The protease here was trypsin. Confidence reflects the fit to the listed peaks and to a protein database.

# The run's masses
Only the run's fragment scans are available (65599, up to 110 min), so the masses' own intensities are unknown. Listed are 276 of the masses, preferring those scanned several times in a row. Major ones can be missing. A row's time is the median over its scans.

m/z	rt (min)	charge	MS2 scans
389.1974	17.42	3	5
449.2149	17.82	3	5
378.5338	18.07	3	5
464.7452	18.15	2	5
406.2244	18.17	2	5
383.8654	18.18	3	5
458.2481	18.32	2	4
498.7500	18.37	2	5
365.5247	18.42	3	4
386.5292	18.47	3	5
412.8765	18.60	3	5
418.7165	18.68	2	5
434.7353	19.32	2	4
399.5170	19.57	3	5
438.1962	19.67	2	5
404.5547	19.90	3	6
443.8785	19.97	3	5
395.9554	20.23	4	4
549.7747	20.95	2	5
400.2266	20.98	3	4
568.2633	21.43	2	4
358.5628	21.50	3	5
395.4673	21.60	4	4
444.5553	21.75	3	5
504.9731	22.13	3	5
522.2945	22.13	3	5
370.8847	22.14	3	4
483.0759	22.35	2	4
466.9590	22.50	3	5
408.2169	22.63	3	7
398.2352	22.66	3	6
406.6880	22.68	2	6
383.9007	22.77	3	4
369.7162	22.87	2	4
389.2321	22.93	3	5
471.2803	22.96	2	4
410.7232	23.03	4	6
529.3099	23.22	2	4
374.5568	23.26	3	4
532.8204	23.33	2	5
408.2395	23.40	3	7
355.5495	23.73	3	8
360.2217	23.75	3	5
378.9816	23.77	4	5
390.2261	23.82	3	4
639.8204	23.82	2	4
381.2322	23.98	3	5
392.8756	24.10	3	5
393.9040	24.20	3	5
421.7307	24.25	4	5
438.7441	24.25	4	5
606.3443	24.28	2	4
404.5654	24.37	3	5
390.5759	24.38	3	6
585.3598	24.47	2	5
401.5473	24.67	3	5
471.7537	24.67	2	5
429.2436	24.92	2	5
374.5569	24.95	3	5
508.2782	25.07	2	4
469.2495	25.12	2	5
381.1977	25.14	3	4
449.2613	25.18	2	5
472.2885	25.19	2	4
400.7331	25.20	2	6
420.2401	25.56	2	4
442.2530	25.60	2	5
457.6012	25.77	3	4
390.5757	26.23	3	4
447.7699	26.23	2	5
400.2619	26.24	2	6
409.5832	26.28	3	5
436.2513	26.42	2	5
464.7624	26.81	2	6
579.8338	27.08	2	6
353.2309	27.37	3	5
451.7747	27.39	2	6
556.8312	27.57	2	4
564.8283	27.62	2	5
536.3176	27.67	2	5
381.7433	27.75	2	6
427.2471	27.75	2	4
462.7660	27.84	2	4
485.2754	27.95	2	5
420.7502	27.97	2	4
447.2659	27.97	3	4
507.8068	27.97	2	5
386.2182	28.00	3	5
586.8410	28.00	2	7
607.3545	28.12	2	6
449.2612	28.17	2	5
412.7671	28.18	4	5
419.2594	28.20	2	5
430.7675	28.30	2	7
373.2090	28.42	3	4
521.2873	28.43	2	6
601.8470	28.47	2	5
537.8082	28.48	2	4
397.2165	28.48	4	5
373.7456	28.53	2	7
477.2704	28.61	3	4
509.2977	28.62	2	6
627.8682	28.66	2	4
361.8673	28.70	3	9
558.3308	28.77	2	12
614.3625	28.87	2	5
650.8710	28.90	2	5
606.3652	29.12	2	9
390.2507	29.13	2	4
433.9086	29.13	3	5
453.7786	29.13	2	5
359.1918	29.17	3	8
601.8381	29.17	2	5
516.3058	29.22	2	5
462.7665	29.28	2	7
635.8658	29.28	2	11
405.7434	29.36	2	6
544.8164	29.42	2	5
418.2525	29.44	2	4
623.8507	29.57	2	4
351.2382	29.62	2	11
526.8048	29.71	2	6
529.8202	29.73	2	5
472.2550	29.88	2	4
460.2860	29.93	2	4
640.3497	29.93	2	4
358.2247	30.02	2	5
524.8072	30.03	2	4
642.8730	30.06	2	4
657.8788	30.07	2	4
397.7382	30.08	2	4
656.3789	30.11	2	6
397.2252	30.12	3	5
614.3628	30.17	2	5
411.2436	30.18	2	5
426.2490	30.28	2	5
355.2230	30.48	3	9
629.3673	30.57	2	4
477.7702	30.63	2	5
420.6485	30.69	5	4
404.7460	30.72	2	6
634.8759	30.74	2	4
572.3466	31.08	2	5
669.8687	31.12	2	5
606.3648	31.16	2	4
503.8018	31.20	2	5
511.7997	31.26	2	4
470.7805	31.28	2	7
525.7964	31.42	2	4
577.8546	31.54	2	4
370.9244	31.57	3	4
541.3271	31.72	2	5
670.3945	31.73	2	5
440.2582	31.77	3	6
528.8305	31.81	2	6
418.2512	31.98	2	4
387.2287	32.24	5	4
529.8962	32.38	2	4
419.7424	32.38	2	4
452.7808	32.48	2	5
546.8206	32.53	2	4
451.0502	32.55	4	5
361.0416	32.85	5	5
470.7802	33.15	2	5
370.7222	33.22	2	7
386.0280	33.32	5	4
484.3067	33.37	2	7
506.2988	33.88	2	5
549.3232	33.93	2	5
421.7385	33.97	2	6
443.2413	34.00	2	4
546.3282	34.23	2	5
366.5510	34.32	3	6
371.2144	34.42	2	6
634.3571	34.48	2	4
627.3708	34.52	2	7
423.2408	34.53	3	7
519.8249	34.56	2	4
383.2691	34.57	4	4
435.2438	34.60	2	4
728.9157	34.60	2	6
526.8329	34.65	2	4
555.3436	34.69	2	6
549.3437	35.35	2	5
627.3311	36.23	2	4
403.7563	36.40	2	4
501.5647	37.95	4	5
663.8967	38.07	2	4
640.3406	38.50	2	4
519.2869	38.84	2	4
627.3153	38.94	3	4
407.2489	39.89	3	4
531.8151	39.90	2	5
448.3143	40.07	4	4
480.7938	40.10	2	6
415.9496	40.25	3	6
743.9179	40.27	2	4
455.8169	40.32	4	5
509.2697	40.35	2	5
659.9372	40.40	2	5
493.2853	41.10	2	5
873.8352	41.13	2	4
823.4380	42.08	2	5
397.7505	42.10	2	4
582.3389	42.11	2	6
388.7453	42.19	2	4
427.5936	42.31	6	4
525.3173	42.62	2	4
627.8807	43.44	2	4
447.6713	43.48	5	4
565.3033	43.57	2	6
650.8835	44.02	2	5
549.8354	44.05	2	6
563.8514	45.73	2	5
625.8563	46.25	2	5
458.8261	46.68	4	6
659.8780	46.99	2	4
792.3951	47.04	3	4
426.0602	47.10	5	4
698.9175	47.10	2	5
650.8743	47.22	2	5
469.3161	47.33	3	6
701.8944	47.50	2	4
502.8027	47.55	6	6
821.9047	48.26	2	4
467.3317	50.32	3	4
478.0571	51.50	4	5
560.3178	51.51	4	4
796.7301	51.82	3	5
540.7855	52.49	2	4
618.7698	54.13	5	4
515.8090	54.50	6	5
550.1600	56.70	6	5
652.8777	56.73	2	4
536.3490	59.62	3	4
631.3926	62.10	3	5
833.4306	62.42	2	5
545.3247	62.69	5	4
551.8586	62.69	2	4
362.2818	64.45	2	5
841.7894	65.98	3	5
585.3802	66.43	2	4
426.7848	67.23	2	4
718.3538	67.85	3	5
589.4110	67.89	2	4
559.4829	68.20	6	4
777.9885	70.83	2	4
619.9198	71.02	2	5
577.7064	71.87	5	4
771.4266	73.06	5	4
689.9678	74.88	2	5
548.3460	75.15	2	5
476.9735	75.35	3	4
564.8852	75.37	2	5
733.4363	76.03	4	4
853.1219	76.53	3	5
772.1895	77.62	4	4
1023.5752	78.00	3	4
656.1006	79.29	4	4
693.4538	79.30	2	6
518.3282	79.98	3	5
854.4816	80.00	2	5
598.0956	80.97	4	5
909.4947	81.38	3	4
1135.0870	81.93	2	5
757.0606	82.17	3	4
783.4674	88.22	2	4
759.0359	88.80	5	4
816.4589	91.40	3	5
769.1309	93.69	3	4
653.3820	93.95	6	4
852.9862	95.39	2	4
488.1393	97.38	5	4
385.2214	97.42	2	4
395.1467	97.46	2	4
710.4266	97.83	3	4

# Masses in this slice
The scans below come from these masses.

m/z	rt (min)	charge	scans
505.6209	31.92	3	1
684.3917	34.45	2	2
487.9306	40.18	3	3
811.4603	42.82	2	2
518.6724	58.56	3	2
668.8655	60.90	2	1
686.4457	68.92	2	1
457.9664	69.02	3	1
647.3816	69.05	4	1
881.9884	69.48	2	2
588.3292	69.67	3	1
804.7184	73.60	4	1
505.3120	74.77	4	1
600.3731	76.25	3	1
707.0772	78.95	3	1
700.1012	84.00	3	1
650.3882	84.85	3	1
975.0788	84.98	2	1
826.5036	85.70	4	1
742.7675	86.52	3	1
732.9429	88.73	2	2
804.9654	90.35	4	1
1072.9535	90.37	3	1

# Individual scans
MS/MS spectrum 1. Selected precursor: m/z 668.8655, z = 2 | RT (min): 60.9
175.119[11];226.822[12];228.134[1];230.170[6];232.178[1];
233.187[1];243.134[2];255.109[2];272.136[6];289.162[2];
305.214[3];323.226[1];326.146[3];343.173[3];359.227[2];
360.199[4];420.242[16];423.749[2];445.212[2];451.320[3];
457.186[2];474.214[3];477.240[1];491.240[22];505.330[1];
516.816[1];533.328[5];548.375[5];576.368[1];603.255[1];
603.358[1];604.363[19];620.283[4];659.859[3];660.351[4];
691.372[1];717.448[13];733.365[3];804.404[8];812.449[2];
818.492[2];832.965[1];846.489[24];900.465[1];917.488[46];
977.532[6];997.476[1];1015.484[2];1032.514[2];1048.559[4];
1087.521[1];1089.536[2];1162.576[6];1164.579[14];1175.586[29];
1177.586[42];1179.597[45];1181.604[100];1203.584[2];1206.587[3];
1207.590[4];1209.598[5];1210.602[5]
Fragment annotation: y(1) +R (175.119), y(2) +N (289.162), y(3) +A (360.199), y(4) +M (491.240), y(5) +E (620.283), y(6) +L (733.365), y(7) +A (804.404), y(8) +L (917.488), b(1) +[+304.2071]-D (420.242), b(2) +L (533.328), b(3) +A (604.363), b(4) +L (717.448), b(5) +E (846.489), b(6) +M (977.532), b(7) +A (1048.559), y(2)-NH3 (272.136), y(3)-NH3 (343.173), y(4)-NH3 (474.214), y(5)-NH3 (603.255), y(8)-NH3 (900.465), a(2) (505.330), a(3) (576.368), a(5) (818.492), precursor-H2O^2 (659.859), precursor-NH3^2 (660.351), internal ALEM (445.212), cleaved tag (305.214)
Best candidate: [+304.2071]-DLALEMANR (confident)

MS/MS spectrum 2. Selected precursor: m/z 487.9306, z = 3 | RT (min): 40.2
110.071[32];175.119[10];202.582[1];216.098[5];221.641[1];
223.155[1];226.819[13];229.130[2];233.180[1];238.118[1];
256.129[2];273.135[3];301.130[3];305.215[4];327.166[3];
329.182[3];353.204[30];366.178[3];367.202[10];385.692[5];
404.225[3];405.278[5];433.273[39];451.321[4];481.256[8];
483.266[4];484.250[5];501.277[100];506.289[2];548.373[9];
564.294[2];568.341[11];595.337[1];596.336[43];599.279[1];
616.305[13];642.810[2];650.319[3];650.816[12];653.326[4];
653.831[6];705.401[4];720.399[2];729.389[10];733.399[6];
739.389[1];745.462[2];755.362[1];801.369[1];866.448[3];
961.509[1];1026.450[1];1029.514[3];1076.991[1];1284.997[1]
Fragment annotation: y(1) +R (175.119), y(4) +SAA (404.225), y(5) +P (501.277), y(6) +D (616.305), y(7) +I (729.389), y(8) +H (866.448), y(9) +Y (1029.514), b(1) +[+304.2071]-Q (433.273), b(2) +Y (596.336), b(3) +H (733.399), b(3)^2 (367.202), b(5) +ID (961.509), b(5)^2 (481.256), y(2)-NH3 (229.130), y(5)-H2O (483.266), y(5)-NH3 (484.250), y(6)-NH3 (599.279), b(7)-H2O^2 (564.294), a(1) (405.278), a(2) (568.341), a(3) (705.401), internal PSA-H2O (238.118), internal PSA (256.129), internal YH-CO (273.135), internal YH (301.130), internal PSAA (327.166), internal HID (366.178), immonium H (110.071), cleaved tag (305.215)
Best candidate: [+304.2071]-QYHIDPSAAR (confident)

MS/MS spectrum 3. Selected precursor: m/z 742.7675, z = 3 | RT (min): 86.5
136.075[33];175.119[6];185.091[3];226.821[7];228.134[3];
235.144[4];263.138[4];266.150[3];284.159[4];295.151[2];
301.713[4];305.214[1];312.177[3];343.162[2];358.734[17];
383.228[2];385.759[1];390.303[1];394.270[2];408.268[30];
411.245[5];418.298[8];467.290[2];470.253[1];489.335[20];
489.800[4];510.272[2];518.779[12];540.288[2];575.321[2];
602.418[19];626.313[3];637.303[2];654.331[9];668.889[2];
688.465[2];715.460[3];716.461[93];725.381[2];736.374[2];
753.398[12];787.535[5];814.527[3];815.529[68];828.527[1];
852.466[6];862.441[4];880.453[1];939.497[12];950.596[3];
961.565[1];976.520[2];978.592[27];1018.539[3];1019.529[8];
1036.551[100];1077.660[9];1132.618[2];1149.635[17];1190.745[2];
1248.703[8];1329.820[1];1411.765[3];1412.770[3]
Fragment annotation: y(1) +R (175.119), y(2) +H (312.177), y(3) +V (411.245), y(4) +E (540.288), y(5) +N (654.331), y(6) +V (753.398), y(7) +V (852.466), y(8) +S (939.497), y(8)^2 (470.253), y(9) +P (1036.551), y(9)^2 (518.779), y(10) +L (1149.635), y(10)^2 (575.321), y(11) +V (1248.703), y(12) +Y (1411.765), b(1) +[+304.2071]-L (418.298), b(2) +A (489.335), b(3) +L (602.418), b(4) +N (716.461), b(5) +V (815.529), b(6) +Y (978.592), b(7) +V (1077.660), b(8) +L (1190.745), y(2)-NH3 (295.151), y(5)-NH3 (637.303), y(6)-NH3 (736.374), y(9)-H2O (1018.539), y(9)-NH3 (1019.529), y(10)-NH3 (1132.618), b(6)-NH3 (961.565), a(1) (390.303), a(4) (688.465), a(5) (787.535), a(6) (950.596), internal PS (185.091), internal LN (228.134), internal VY-CO (235.144), internal VY (263.138), internal PSV-H2O (266.150), internal PSV (284.159), internal VNE (343.162), internal PSVV (383.228), internal PSVVNE (626.313), immonium Y (136.075), cleaved tag (305.214), y(12)+i (1412.770)
Best candidate: [+304.2071]-LALNVYVLPSVVNEVHR (confident)

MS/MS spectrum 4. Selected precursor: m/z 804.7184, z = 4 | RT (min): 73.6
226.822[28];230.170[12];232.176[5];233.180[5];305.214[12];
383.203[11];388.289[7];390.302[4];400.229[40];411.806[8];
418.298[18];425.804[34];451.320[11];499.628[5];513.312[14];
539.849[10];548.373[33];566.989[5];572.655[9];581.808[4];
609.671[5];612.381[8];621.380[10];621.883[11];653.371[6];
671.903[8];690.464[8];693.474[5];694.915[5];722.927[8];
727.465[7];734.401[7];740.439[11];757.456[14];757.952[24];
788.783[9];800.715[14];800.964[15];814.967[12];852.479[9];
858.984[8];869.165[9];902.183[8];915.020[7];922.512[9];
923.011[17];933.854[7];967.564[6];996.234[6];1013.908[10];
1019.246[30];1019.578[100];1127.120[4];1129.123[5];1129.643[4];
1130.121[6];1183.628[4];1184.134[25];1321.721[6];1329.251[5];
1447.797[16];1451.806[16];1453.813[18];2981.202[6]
Fragment annotation: y(3) +PQR (400.229), y(4) +L (513.312), y(5) +V (612.381), y(6) +Q (740.439), y(8) +NL (967.564), y(10)^2 +K[+304.2071]N (757.456), y(11)^2 +D (814.967), y(17)^2 (1183.628), b(1) +[+304.2071]-L (418.298), b(2)^2 +K[+304.2071] (425.804), b(4)^2 +PM (539.849), b(5)^2 +Y (621.380), b(6)^2 +F (694.915), y(3)-NH3 (383.203), a(1) (390.302), cleaved tag (305.214), b(5)^2+i (621.883), y(10)^2+i (757.952)
Best candidate: [+304.2071]-LK[+304.2071]PMYFQADK[+304.2071]NNLQVLPQR (confident)

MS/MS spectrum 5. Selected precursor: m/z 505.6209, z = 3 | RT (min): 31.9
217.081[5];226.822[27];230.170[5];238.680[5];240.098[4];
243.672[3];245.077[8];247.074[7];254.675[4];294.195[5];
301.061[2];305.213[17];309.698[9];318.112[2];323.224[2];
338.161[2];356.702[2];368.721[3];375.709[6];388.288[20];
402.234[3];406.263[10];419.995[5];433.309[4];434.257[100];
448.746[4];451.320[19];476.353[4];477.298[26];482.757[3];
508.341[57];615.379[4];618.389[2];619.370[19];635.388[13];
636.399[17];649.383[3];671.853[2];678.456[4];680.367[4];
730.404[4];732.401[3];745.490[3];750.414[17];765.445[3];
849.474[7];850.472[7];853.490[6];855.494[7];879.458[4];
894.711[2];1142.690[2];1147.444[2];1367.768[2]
Fragment annotation: y(1) +K[+304.2071] (451.320), y(2) +G (508.341), y(2)^2 (254.675), y(3) +Q (636.399), y(4) +E (765.445), b(3) +K[+304.2071]AM (635.388), b(4) +D (750.414), b(4)^2 (375.709), b(5) +E (879.458), y(1)-H2O (433.309), y(3)-H2O (618.389), y(3)-NH3 (619.370), b(2)-H2O^2 (243.672), b(4)-H2O (732.401), a(2) (476.353), internal AMD (318.112), cleaved tag (305.213)
Best candidate: K[+304.2071]AMDEQGK[+304.2071] (possible); else [+304.2071]-KAMDEQGK[+304.2071] (unlikely)
Too few site-determining ions to place the modification firmly.

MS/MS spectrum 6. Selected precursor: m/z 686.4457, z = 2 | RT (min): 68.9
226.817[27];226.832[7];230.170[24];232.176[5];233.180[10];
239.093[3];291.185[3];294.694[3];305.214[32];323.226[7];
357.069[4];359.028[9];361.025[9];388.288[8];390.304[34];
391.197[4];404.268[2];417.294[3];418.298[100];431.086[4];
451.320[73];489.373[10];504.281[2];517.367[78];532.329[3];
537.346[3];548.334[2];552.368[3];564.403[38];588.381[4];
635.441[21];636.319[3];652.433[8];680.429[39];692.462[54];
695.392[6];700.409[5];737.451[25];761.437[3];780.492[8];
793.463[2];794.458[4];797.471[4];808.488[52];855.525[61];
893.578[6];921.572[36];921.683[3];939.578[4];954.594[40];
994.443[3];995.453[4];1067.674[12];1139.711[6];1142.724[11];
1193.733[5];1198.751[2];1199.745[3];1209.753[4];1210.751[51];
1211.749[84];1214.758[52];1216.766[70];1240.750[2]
Fragment annotation: y(1) +K[+304.2071] (451.320), y(2) +I (564.403), y(3) +A (635.441), y(4) +G (692.462), y(5) +Y (855.525), y(6) +V (954.594), b(1) +[+304.2071]-L (418.298), b(2) +V (517.367), b(3) +Y (680.429), b(4) +G (737.451), b(5) +A (808.488), b(6) +I (921.572), a(1) (390.304), a(2) (489.373), a(3) (652.433), a(5) (780.492), a(6) (893.578), internal VYGA (391.197), cleaved tag (305.214)
Best candidate: [+304.2071]-LVYGAIK[+304.2071] (confident)

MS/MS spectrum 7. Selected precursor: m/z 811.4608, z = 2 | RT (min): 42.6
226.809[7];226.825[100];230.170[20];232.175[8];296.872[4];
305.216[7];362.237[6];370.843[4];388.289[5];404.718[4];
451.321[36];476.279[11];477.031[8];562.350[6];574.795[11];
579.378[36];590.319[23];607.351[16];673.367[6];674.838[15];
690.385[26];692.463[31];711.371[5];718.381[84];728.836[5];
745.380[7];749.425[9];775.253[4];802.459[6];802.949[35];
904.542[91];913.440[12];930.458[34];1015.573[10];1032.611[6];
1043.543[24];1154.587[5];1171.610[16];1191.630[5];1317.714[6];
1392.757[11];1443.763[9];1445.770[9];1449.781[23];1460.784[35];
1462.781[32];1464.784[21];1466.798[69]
Fragment annotation: y(1) +K[+304.2071] (451.321), y(2) +Q (579.378), y(3) +I (692.463), y(5) +PD (904.542), y(6) +Q (1032.611), b(1) +[+304.2071]-G (362.237), b(2) +N (476.279), b(3) +N (590.319), b(4) +Q (718.381), b(6) +PD (930.458), b(7) +I (1043.543), b(8) +Q (1171.610), y(2)-NH3 (562.350), y(6)-NH3 (1015.573), b(6)-NH3 (913.440), b(8)-NH3 (1154.587), a(4) (690.385), precursor-H2O^2 (802.459), precursor-NH3^2 (802.949), cleaved tag (305.216)
Best candidate: [+304.2071]-GNNQPDIQK[+304.2071] (confident)

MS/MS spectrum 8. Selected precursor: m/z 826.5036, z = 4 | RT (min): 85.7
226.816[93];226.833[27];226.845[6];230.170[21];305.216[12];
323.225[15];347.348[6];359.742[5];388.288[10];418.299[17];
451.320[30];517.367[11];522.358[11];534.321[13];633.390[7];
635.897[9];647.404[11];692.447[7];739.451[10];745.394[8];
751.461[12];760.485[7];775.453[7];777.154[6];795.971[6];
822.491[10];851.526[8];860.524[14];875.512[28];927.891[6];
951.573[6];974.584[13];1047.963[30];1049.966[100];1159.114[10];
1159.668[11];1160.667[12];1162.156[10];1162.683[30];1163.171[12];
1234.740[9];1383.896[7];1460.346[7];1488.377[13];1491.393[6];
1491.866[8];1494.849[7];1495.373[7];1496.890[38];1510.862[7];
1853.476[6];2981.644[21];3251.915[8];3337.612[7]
Fragment annotation: y(1) +K[+304.2071] (451.320), y(2) +A (522.358), y(4) +TQ (751.461), y(6)^2 +SK[+304.2071] (635.897), y(7) +L (1383.896), y(7)^2 (692.447), y(12)^3 (739.451), y(13)^3 +I (777.154), b(2) +[+304.2071]-TQ (534.321), b(3) +L (647.404), b(4) +I (760.485), b(5) +D (875.512), b(6) +V (974.584), b(10)^2 (860.524), b(15)^3 (851.526), b(17)^3 +TQ (927.891), b(18)^3 +A (951.573), y(3)-NH3 (633.390), cleaved tag (305.216)
Best candidate: [+304.2071]-TQLIDVIAEK[+304.2071]AELSK[+304.2071]TQAK[+304.2071] (confident)

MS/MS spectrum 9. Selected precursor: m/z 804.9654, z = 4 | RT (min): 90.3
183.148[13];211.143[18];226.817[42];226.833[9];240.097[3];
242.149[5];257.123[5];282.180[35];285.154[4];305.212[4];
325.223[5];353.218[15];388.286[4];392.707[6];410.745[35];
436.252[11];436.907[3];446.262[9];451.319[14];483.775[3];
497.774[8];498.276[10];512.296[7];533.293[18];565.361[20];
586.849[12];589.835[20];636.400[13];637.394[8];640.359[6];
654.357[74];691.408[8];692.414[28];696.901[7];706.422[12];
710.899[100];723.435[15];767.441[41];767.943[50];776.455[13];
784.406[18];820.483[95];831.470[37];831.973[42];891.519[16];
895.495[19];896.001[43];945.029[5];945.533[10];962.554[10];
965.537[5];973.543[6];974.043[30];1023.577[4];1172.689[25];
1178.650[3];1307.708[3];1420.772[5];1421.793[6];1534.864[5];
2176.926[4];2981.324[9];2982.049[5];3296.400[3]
Fragment annotation: y(1) +K[+304.2071] (451.319), y(2) +N (565.361), y(3) +A (636.400), y(4) +S (723.435), y(5) +P (820.483), y(5)^2 (410.745), y(6) +A (891.519), y(6)^2 (446.262), y(7) +A (962.554), y(9) +PL (1172.689), y(9)^2 (586.849), b(1) +[+304.2071]-M (436.252), b(4) +PNH (784.406), b(4)^2 (392.707), b(6)^2 +PL (497.774), b(7)^2 +A (533.293), b(8)^2 +L (589.835), b(9) +E (1307.708), b(9)^2 (654.357), b(10)^2 +L (710.899), b(11)^2 +L (767.441), b(12)^2 +Q (831.470), b(13)^2 +Q (895.495), b(14)^2 +V (945.029), b(15)^2 +G (973.543), y(4)-H2O^2 (353.218), y(7)-NH3 (945.533), internal PL-CO (183.148), internal PL (211.143), internal LQ (242.149), internal QQ (257.123), internal PLA (282.180), internal QVG (285.154), internal PLALEL (637.394), cleaved tag (305.212), b(6)^2+i (498.276), b(11)^2+i (767.943), b(12)^2+i (831.973)
Best candidate: [+304.2071]-MPNHPLALELLQQVGVPLAAPSANK[+304.2071] (confident)

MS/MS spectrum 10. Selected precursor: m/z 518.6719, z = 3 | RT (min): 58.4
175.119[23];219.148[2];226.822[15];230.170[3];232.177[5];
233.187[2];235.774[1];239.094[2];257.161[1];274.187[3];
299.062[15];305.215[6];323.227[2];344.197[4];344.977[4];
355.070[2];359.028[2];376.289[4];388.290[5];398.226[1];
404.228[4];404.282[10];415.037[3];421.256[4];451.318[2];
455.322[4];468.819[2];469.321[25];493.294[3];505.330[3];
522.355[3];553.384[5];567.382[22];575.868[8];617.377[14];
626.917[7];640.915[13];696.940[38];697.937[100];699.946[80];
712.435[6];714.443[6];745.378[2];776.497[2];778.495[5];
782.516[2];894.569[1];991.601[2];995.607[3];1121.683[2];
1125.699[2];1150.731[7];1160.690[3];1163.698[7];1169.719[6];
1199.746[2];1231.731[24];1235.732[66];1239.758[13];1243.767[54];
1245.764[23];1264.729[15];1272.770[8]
Fragment annotation: y(1) +R (175.119), y(2) +V (274.187), y(3) +F (421.256), y(5) +PV (617.377), y(7) +TK[+304.2071] (1150.731), y(7)^2 (575.868), b(1) +[+304.2071]-V (404.282), b(2) +T (505.330), b(3)^2 +K[+304.2071] (469.321), b(5)^2 +PV (567.382), b(6)^2 +F (640.915), y(2)-NH3 (257.161), y(3)-NH3 (404.228), a(1) (376.289), cleaved tag (305.215)
Best candidate: [+304.2071]-VTK[+304.2071]PVFVR (confident)

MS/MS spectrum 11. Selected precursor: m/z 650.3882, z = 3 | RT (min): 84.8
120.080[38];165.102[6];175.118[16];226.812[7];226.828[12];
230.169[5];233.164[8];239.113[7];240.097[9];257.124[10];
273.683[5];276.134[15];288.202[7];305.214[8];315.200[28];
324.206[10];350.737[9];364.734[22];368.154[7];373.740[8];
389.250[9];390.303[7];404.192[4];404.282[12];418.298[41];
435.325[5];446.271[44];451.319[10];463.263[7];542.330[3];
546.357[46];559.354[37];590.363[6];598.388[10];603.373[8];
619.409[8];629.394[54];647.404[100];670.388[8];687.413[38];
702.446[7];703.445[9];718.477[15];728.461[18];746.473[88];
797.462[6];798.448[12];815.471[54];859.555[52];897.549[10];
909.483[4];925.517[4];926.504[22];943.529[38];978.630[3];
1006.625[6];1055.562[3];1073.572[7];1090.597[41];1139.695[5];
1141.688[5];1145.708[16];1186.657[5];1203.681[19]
Fragment annotation: y(1) +R (175.118), y(2) +L (288.202), y(3) +T (389.250), y(4) +G (446.271), y(5) +L (559.354), y(6) +Q (687.413), y(7) +Q (815.471), y(8) +Q (943.529), y(9) +F (1090.597), y(10) +L (1203.681), b(1) +[+304.2071]-L (418.298), b(2) +Q (546.357), b(3) +T (647.404), b(4) +V (746.473), b(5) +L (859.555), b(6) +F (1006.625), y(5)-NH3 (542.330), y(6)-NH3 (670.388), y(7)-H2O (797.462), y(7)-NH3 (798.448), y(8)-H2O (925.517), y(8)-NH3 (926.504), y(8)-H2O^2 (463.263), y(9)-NH3 (1073.572), y(10)-NH3 (1186.657), b(3)-H2O (629.394), b(4)-H2O (728.461), a(1) (390.303), a(3) (619.409), a(4) (718.477), a(6) (978.630), internal QQ (257.124), internal FQ (276.134), internal FQQ (404.192), immonium F (120.080), cleaved tag (305.214)
Best candidate: [+304.2071]-LQTVLFQQQLGTLR (confident)

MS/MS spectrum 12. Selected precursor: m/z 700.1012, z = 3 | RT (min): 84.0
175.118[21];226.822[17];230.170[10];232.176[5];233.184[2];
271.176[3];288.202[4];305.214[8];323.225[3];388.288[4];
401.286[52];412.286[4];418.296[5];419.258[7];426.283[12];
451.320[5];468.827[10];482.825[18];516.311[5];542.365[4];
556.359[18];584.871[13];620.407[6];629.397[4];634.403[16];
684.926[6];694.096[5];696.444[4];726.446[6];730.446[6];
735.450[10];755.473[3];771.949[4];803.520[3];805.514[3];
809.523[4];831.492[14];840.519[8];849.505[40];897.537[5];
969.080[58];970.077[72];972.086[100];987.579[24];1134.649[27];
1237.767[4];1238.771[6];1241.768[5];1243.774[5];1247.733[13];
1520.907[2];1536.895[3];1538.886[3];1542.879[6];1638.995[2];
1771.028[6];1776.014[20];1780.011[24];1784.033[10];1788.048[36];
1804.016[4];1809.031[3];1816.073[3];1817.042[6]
Fragment annotation: y(1) +R (175.118), y(2) +I (288.202), y(3) +I (401.286), y(4) +D (516.311), y(5) +L (629.397), y(6) +T (730.446), y(7) +T (831.492), y(9) +GV (987.579), y(10) +F (1134.649), y(11) +L (1247.733), y(12)^2 +K[+304.2071] (840.519), b(1) +[+304.2071]-N (419.258), b(2)^2 +K[+304.2071] (426.283), b(3)^2 +L (482.825), b(4)^2 +F (556.359), b(5)^2 +G (584.871), b(6)^2 +V (634.403), b(7)^2 +T (684.926), b(8)^2 +T (735.450), b(10)^2 +LD (849.505), y(2)-NH3 (271.176), b(8)-H2O^2 (726.446), b(11)-NH3^2 (897.537), precursor-H2O^3 (694.096), cleaved tag (305.214)
Best candidate: [+304.2071]-NK[+304.2071]LFGVTTLDIIR (confident)

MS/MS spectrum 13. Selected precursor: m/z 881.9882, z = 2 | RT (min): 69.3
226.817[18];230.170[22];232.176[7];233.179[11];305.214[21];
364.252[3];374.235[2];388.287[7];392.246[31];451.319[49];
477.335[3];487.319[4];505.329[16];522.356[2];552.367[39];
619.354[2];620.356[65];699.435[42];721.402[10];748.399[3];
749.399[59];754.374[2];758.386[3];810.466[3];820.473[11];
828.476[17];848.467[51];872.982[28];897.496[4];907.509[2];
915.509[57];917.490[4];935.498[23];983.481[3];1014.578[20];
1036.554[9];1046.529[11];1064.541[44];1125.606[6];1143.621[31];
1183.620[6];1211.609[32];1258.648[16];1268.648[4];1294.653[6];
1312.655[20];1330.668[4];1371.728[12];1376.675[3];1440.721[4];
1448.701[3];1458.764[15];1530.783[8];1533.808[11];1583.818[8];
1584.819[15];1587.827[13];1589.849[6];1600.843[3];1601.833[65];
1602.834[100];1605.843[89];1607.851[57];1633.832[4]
Fragment annotation: y(1) +K[+304.2071] (451.319), y(2) +T (552.367), y(3) +F (699.435), y(4) +E (828.476), y(5) +S (915.509), y(6) +V (1014.578), y(7) +E (1143.621), y(8) +D (1258.648), y(9) +L (1371.728), b(1) +[+304.2071]-S (392.246), b(2) +L (505.329), b(3) +D (620.356), b(4) +E (749.399), b(5) +V (848.467), b(6) +S (935.498), b(7) +E (1064.541), b(8) +F (1211.609), b(9) +T (1312.655), y(4)-H2O (810.466), y(5)-H2O (897.496), y(7)-H2O (1125.606), b(2)-H2O (487.319), b(6)-H2O (917.490), b(7)-H2O (1046.529), b(9)-H2O (1294.653), a(1) (364.252), a(2) (477.335), a(4) (721.402), a(5) (820.473), a(6) (907.509), a(8) (1183.620), precursor-H2O^2 (872.982), cleaved tag (305.214)
Best candidate: [+304.2071]-SLDEVSEFTK[+304.2071] (confident)

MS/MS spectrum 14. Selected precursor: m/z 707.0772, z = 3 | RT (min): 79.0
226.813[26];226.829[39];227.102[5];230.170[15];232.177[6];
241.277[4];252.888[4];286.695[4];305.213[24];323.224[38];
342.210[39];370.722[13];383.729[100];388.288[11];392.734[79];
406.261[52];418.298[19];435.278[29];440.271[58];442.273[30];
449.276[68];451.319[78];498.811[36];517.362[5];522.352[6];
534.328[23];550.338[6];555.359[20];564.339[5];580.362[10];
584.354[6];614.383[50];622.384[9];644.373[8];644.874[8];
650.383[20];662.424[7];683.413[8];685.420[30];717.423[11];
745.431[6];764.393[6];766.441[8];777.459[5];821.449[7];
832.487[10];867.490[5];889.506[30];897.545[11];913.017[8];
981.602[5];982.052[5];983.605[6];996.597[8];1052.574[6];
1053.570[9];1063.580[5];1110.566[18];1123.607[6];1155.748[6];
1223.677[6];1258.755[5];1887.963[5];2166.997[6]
Fragment annotation: y(1) +K[+304.2071] (451.319), y(2) +Y (614.383), y(3) +A (685.420), y(4) +F (832.487), y(5) +G (889.506), y(6) +Y (1052.574), y(7) +A (1123.607), b(1) +[+304.2071]-H (442.273), b(2) +L (555.359), b(3) +Q (683.413), b(3)^2 (342.210), b(4)^2 +T (392.734), b(5) +L (897.545), b(5)^2 (449.276), b(6)^2 +V (498.811), b(7)^2 +A (534.328), b(9)^2 +YG (644.373), b(4)-H2O (766.441), b(4)-H2O^2 (383.729), b(5)-H2O^2 (440.271), cleaved tag (305.213), b(9)^2+i (644.874)
Best candidate: [+304.2071]-HLQTLVAYGFAYK[+304.2071] (confident)

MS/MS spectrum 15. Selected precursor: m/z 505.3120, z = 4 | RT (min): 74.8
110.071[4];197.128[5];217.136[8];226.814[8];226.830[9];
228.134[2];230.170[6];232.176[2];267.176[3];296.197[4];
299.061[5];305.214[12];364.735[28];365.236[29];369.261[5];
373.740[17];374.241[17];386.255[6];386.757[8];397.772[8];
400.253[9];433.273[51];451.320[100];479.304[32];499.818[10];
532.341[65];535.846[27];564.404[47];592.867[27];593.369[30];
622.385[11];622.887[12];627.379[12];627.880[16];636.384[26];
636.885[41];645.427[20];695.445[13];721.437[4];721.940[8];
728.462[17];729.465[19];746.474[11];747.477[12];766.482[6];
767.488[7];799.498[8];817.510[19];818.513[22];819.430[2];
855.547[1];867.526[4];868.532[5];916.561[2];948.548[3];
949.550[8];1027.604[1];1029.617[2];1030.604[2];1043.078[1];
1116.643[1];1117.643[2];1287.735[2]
Fragment annotation: nothing assigned
Best candidate: no reliable match
A peptide near this m/z would explain some peaks: [+304.2071]-QVLTAMIK[+304.2071] (3+, m/z 504.65): y(1) (451.320), b(2) (532.341), y(2) (564.404), b(3) (645.427), y(3) (695.445), b(4) (746.474), y(4) (766.482), b(5) (817.510), y(5) (867.526), b(6) (948.548)

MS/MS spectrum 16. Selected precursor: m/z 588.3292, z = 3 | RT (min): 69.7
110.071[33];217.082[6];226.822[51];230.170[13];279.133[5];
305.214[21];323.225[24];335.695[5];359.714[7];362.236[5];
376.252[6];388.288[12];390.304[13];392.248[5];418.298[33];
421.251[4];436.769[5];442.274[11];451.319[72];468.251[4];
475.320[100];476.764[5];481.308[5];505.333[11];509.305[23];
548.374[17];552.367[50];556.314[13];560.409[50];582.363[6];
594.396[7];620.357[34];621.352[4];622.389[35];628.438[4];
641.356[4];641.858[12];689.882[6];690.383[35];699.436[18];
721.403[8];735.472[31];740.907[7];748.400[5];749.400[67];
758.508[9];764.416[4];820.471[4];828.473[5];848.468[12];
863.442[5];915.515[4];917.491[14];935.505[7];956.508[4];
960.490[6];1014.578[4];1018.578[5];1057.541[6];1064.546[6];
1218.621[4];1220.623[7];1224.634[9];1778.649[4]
Same neutral mass as scan 13, at another charge and at about the same time. Recurring here: that scan's b(6), b(7), y(1), y(2), y(3), y(4), y(5) and y(6).
Fragment annotation: y(1) +K[+304.2071] (451.319), y(2) +T (552.367), y(3) +F (699.436), y(4) +E (828.473), y(5) +S (915.515), y(6) +V (1014.578), b(1) +[+304.2071]-S (392.248), b(2) +L (505.333), b(3) +D (620.357), b(4) +E (749.400), b(5) +V (848.468), b(6) +S (935.505), b(7) +E (1064.546), b(6)-H2O (917.491), a(4) (721.403), a(5) (820.471), cleaved tag (305.214)
Best candidate: [+304.2071]-SLDEVSEFTK[+304.2071] (confident)

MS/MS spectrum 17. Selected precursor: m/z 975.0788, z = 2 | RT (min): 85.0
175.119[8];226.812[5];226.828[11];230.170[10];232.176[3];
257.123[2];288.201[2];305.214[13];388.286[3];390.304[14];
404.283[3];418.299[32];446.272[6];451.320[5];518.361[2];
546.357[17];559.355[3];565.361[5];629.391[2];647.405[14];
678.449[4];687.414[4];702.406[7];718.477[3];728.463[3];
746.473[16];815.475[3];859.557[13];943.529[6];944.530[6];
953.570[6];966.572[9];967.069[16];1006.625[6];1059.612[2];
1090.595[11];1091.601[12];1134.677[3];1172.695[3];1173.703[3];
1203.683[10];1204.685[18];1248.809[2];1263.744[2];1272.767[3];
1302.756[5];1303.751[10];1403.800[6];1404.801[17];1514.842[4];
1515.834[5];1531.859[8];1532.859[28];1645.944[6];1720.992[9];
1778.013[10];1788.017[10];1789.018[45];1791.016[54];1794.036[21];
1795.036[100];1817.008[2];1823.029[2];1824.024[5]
The same neutral mass as scan 11, at another charge and at about the same time. Recurring here: scan 11's y(2), y(4), y(5), y(6), y(7), y(8), y(9) and y(10).
Fragment annotation: y(1) +R (175.119), y(2) +L (288.201), y(4) +GT (446.272), y(5) +L (559.355), y(6) +Q (687.414), y(7) +Q (815.475), y(8) +Q (943.529), y(9) +F (1090.595), y(10) +L (1203.683), y(11) +V (1302.756), y(12) +T (1403.800), y(12)^2 (702.406), y(13) +Q (1531.859), b(1) +[+304.2071]-L (418.299), b(2) +Q (546.357), b(3) +T (647.405), b(4) +V (746.473), b(5) +L (859.557), b(6) +F (1006.625), b(7) +Q (1134.677), y(13)-NH3 (1514.842), b(3)-H2O (629.391), b(4)-H2O (728.463), a(1) (390.304), a(2) (518.361), a(4) (718.477), precursor-NH3^2 (966.572), cleaved tag (305.214), y(8)+i (944.530), precursor-NH3^2+i (967.069), y(9)+i (1091.601), y(13)-NH3+i (1515.834)
Best candidate: [+304.2071]-LQTVLFQQQLGTLR (confident)

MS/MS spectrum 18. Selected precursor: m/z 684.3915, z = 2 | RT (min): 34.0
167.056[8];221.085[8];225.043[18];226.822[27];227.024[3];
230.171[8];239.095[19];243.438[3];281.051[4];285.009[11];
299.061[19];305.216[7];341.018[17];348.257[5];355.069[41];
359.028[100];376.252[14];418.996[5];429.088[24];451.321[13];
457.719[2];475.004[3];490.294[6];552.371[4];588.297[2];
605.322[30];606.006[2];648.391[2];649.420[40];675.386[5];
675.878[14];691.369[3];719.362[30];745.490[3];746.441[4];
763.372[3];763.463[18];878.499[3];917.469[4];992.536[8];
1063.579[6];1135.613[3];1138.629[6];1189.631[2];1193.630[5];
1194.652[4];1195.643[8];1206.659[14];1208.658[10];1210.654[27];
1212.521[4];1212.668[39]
Fragment annotation: y(1) +K[+304.2071] (451.321), y(2) +T (552.371), y(3) +P (649.420), y(4) +N (763.463), y(5) +D (878.499), y(6) +N (992.536), b(1) +[+304.2071]-A (376.252), b(2) +N (490.294), b(3) +D (605.322), b(4) +N (719.362), b(6) +PT (917.469), y(4)-NH3 (746.441), b(3)-NH3 (588.297), a(1) (348.257), a(4) (691.369), precursor-H2O^2 (675.386), precursor-NH3^2 (675.878), cleaved tag (305.216)
Best candidate: [+304.2071]-ANDNPTK[+304.2071] (confident)

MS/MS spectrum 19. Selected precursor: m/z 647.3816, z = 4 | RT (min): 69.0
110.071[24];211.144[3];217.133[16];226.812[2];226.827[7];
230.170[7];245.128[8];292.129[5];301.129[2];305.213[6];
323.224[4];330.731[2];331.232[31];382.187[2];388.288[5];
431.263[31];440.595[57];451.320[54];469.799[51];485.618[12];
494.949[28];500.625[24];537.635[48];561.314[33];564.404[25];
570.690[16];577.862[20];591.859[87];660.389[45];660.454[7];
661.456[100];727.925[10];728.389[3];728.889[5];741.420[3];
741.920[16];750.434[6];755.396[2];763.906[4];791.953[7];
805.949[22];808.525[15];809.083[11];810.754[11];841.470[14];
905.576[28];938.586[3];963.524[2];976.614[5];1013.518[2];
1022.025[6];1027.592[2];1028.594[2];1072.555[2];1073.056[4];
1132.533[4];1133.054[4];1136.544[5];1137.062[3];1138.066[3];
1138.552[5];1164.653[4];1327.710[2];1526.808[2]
Fragment annotation: y(1) +K[+304.2071] (451.320), y(2) +L (564.404), y(3) +P (661.456), y(3)^2 (331.232), y(4) +F (808.525), y(5) +P (905.576), y(6) +A (976.614), b(3) +[+304.2071]-SNK[+304.2071] (938.586), b(3)^2 (469.799), b(5)^2 +PF (591.859), b(6)^2 +H (660.389), b(6)^3 (440.595), b(7)^2 +Y (741.920), b(7)^3 (494.949), b(8)^2 +Q (805.949), b(8)^3 (537.635), b(9)^2 +A (841.470), b(9)^3 (561.314), b(11)^2 +PF (963.524), internal PL (211.144), internal PF-CO (217.133), internal PF (245.128), internal YQ (292.129), internal HY (301.129), internal PFH (382.187), immonium H (110.071), cleaved tag (305.213)
Best candidate: [+304.2071]-SNK[+304.2071]PFHYQAPFPLK[+304.2071] (confident)

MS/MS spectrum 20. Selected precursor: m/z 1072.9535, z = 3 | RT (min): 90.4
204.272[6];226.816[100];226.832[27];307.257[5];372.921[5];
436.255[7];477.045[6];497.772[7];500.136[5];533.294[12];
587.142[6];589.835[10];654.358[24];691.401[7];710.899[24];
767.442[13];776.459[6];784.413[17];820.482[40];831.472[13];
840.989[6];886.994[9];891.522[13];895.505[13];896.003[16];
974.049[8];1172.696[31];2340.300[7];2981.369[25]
The same neutral mass as scan 9, at another charge and at about the same time. Recurring here: that scan's b(9)^2, b(10)^2, b(11)^2, b(12)^2, b(13)^2, y(5), y(6) and y(9).
Fragment annotation: y(5) (820.482), y(6) +A (891.522), y(9) +PLA (1172.696), b(1) +[+304.2071]-M (436.255), b(4) +PNH (784.413), b(6)^2 +PL (497.772), b(7)^2 +A (533.294), b(8)^2 +L (589.835), b(9)^2 +E (654.358), b(10)^2 +L (710.899), b(11)^2 +L (767.442), b(12)^2 +Q (831.472), b(13)^2 +Q (895.505), b(13)-NH3^2 (886.994), b(13)^2+i (896.003)
Best candidate: [+304.2071]-MPNHPLALELLQQVGVPLAAPSANK[+304.2071] (confident)

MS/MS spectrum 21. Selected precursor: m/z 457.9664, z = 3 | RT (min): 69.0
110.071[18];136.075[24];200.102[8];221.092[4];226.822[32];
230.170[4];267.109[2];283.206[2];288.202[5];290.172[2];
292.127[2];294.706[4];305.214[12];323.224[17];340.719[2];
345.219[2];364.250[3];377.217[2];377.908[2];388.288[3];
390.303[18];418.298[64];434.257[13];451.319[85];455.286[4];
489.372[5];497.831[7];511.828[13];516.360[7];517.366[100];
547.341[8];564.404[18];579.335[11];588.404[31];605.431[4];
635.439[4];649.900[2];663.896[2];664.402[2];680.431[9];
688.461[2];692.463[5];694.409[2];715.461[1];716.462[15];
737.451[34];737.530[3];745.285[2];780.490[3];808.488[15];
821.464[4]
The same neutral mass as scan 6, at another charge and at about the same time. Recurring here: scan 6's b(2), b(3), b(4), b(5), y(1), y(2), y(3) and y(4).
Fragment annotation: y(1) +K[+304.2071] (451.319), y(2) +I (564.404), y(3) +A (635.439), y(4) +G (692.463), b(1) +[+304.2071]-L (418.298), b(2) +V (517.366), b(3) +Y (680.431), b(4) +G (737.451), b(5) +A (808.488), a(1) (390.303), a(2) (489.372), a(5) (780.490), internal YG (221.092), internal YGA (292.127), immonium Y (136.075), cleaved tag (305.214)
Best candidate: [+304.2071]-LVYGAIK[+304.2071] (confident)

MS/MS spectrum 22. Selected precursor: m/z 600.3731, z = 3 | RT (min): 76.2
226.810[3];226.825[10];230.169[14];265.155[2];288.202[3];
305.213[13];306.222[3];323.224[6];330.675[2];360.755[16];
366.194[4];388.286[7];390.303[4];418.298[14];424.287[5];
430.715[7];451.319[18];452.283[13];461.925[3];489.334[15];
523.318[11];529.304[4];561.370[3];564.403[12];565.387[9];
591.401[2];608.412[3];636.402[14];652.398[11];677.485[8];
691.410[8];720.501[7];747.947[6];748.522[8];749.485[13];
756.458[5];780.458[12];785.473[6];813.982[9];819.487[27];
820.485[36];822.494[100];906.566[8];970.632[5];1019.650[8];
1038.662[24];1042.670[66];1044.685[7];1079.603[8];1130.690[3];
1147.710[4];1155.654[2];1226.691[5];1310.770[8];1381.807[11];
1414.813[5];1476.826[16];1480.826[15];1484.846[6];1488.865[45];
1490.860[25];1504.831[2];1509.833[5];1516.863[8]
Fragment annotation: y(2) +LR (288.202), y(3) +K[+304.2071] (720.501), y(3)^2 (360.755), y(5) +AD (906.566), y(6) +L (1019.650), y(7) +Q (1147.710), y(8) +Y (1310.770), y(9) +A (1381.807), y(9)^2 (691.410), b(1) +[+304.2071]-L (418.298), b(2) +A (489.334), b(3) +Y (652.398), b(4) +Q (780.458), b(7) +LAD (1079.603), b(8)^2 +K[+304.2071] (756.458), y(7)-NH3 (1130.690), b(8)-NH3^2 (747.947), a(1) (390.303), cleaved tag (305.213)
Best candidate: [+304.2071]-LAYQLADK[+304.2071]LR (confident)

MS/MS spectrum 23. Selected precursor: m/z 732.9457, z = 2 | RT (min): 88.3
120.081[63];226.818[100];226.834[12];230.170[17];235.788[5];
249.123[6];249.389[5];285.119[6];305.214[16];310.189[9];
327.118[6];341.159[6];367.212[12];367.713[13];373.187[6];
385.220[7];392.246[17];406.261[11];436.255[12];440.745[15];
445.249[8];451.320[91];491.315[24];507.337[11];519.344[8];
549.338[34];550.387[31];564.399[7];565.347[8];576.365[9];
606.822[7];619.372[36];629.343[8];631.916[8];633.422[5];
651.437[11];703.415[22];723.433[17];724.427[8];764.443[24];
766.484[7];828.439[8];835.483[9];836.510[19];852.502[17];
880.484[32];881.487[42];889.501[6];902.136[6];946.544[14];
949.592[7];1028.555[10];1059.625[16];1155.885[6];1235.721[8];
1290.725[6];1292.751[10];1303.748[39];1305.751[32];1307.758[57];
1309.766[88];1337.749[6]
Fragment annotation: y(8) (946.544), y(9) +L (1059.625), b(1) +[+304.2071]-T (406.261), b(2) +L (519.344), b(3) +G (576.365), b(4) +F (723.433), b(5) +L (836.510), b(6) +L (949.592), y(3)-NH3 (385.220), precursor-NH3^2 (724.427), immonium F (120.081), cleaved tag (305.214)
Best candidate: [+304.2071]-TLGFLLNNLR (probable)
Probable second peptide in the scan: [+304.2071]-SVQNFFTTLSNTVK[+304.2071] (3+, m/z 732.08): y(1) (451.320), b(2) (491.315), y(2) (550.387), b(3) (619.372), y(3) (651.437), y(5) (852.502), b(5) (880.484)

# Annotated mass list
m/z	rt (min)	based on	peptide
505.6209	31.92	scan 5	K[+304.2071]AMDEQGK[+304.2071] (site uncertain)
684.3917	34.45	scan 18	[+304.2071]-ANDNPTK[+304.2071]
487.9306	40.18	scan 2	[+304.2071]-QYHIDPSAAR
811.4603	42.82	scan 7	[+304.2071]-GNNQPDIQK[+304.2071]
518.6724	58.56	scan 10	[+304.2071]-VTK[+304.2071]PVFVR
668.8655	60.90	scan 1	[+304.2071]-DLALEMANR
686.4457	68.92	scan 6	[+304.2071]-LVYGAIK[+304.2071]
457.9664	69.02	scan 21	[+304.2071]-LVYGAIK[+304.2071]
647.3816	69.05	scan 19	[+304.2071]-SNK[+304.2071]PFHYQAPFPLK[+304.2071]
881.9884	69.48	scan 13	[+304.2071]-SLDEVSEFTK[+304.2071]
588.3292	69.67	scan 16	[+304.2071]-SLDEVSEFTK[+304.2071]
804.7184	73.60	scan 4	[+304.2071]-LK[+304.2071]PMYFQADK[+304.2071]NNLQVLPQR
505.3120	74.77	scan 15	no label
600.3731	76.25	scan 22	[+304.2071]-LAYQLADK[+304.2071]LR
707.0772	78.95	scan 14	[+304.2071]-HLQTLVAYGFAYK[+304.2071]
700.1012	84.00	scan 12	[+304.2071]-NK[+304.2071]LFGVTTLDIIR
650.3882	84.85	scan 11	[+304.2071]-LQTVLFQQQLGTLR
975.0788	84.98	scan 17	[+304.2071]-LQTVLFQQQLGTLR
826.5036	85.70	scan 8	[+304.2071]-TQLIDVIAEK[+304.2071]AELSK[+304.2071]TQAK[+304.2071]
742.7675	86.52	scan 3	[+304.2071]-LALNVYVLPSVVNEVHR
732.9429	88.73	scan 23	[+304.2071]-TLGFLLNNLR
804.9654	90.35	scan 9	[+304.2071]-MPNHPLALELLQQVGVPLAAPSANK[+304.2071]
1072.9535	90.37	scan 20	[+304.2071]-MPNHPLALELLQQVGVPLAAPSANK[+304.2071]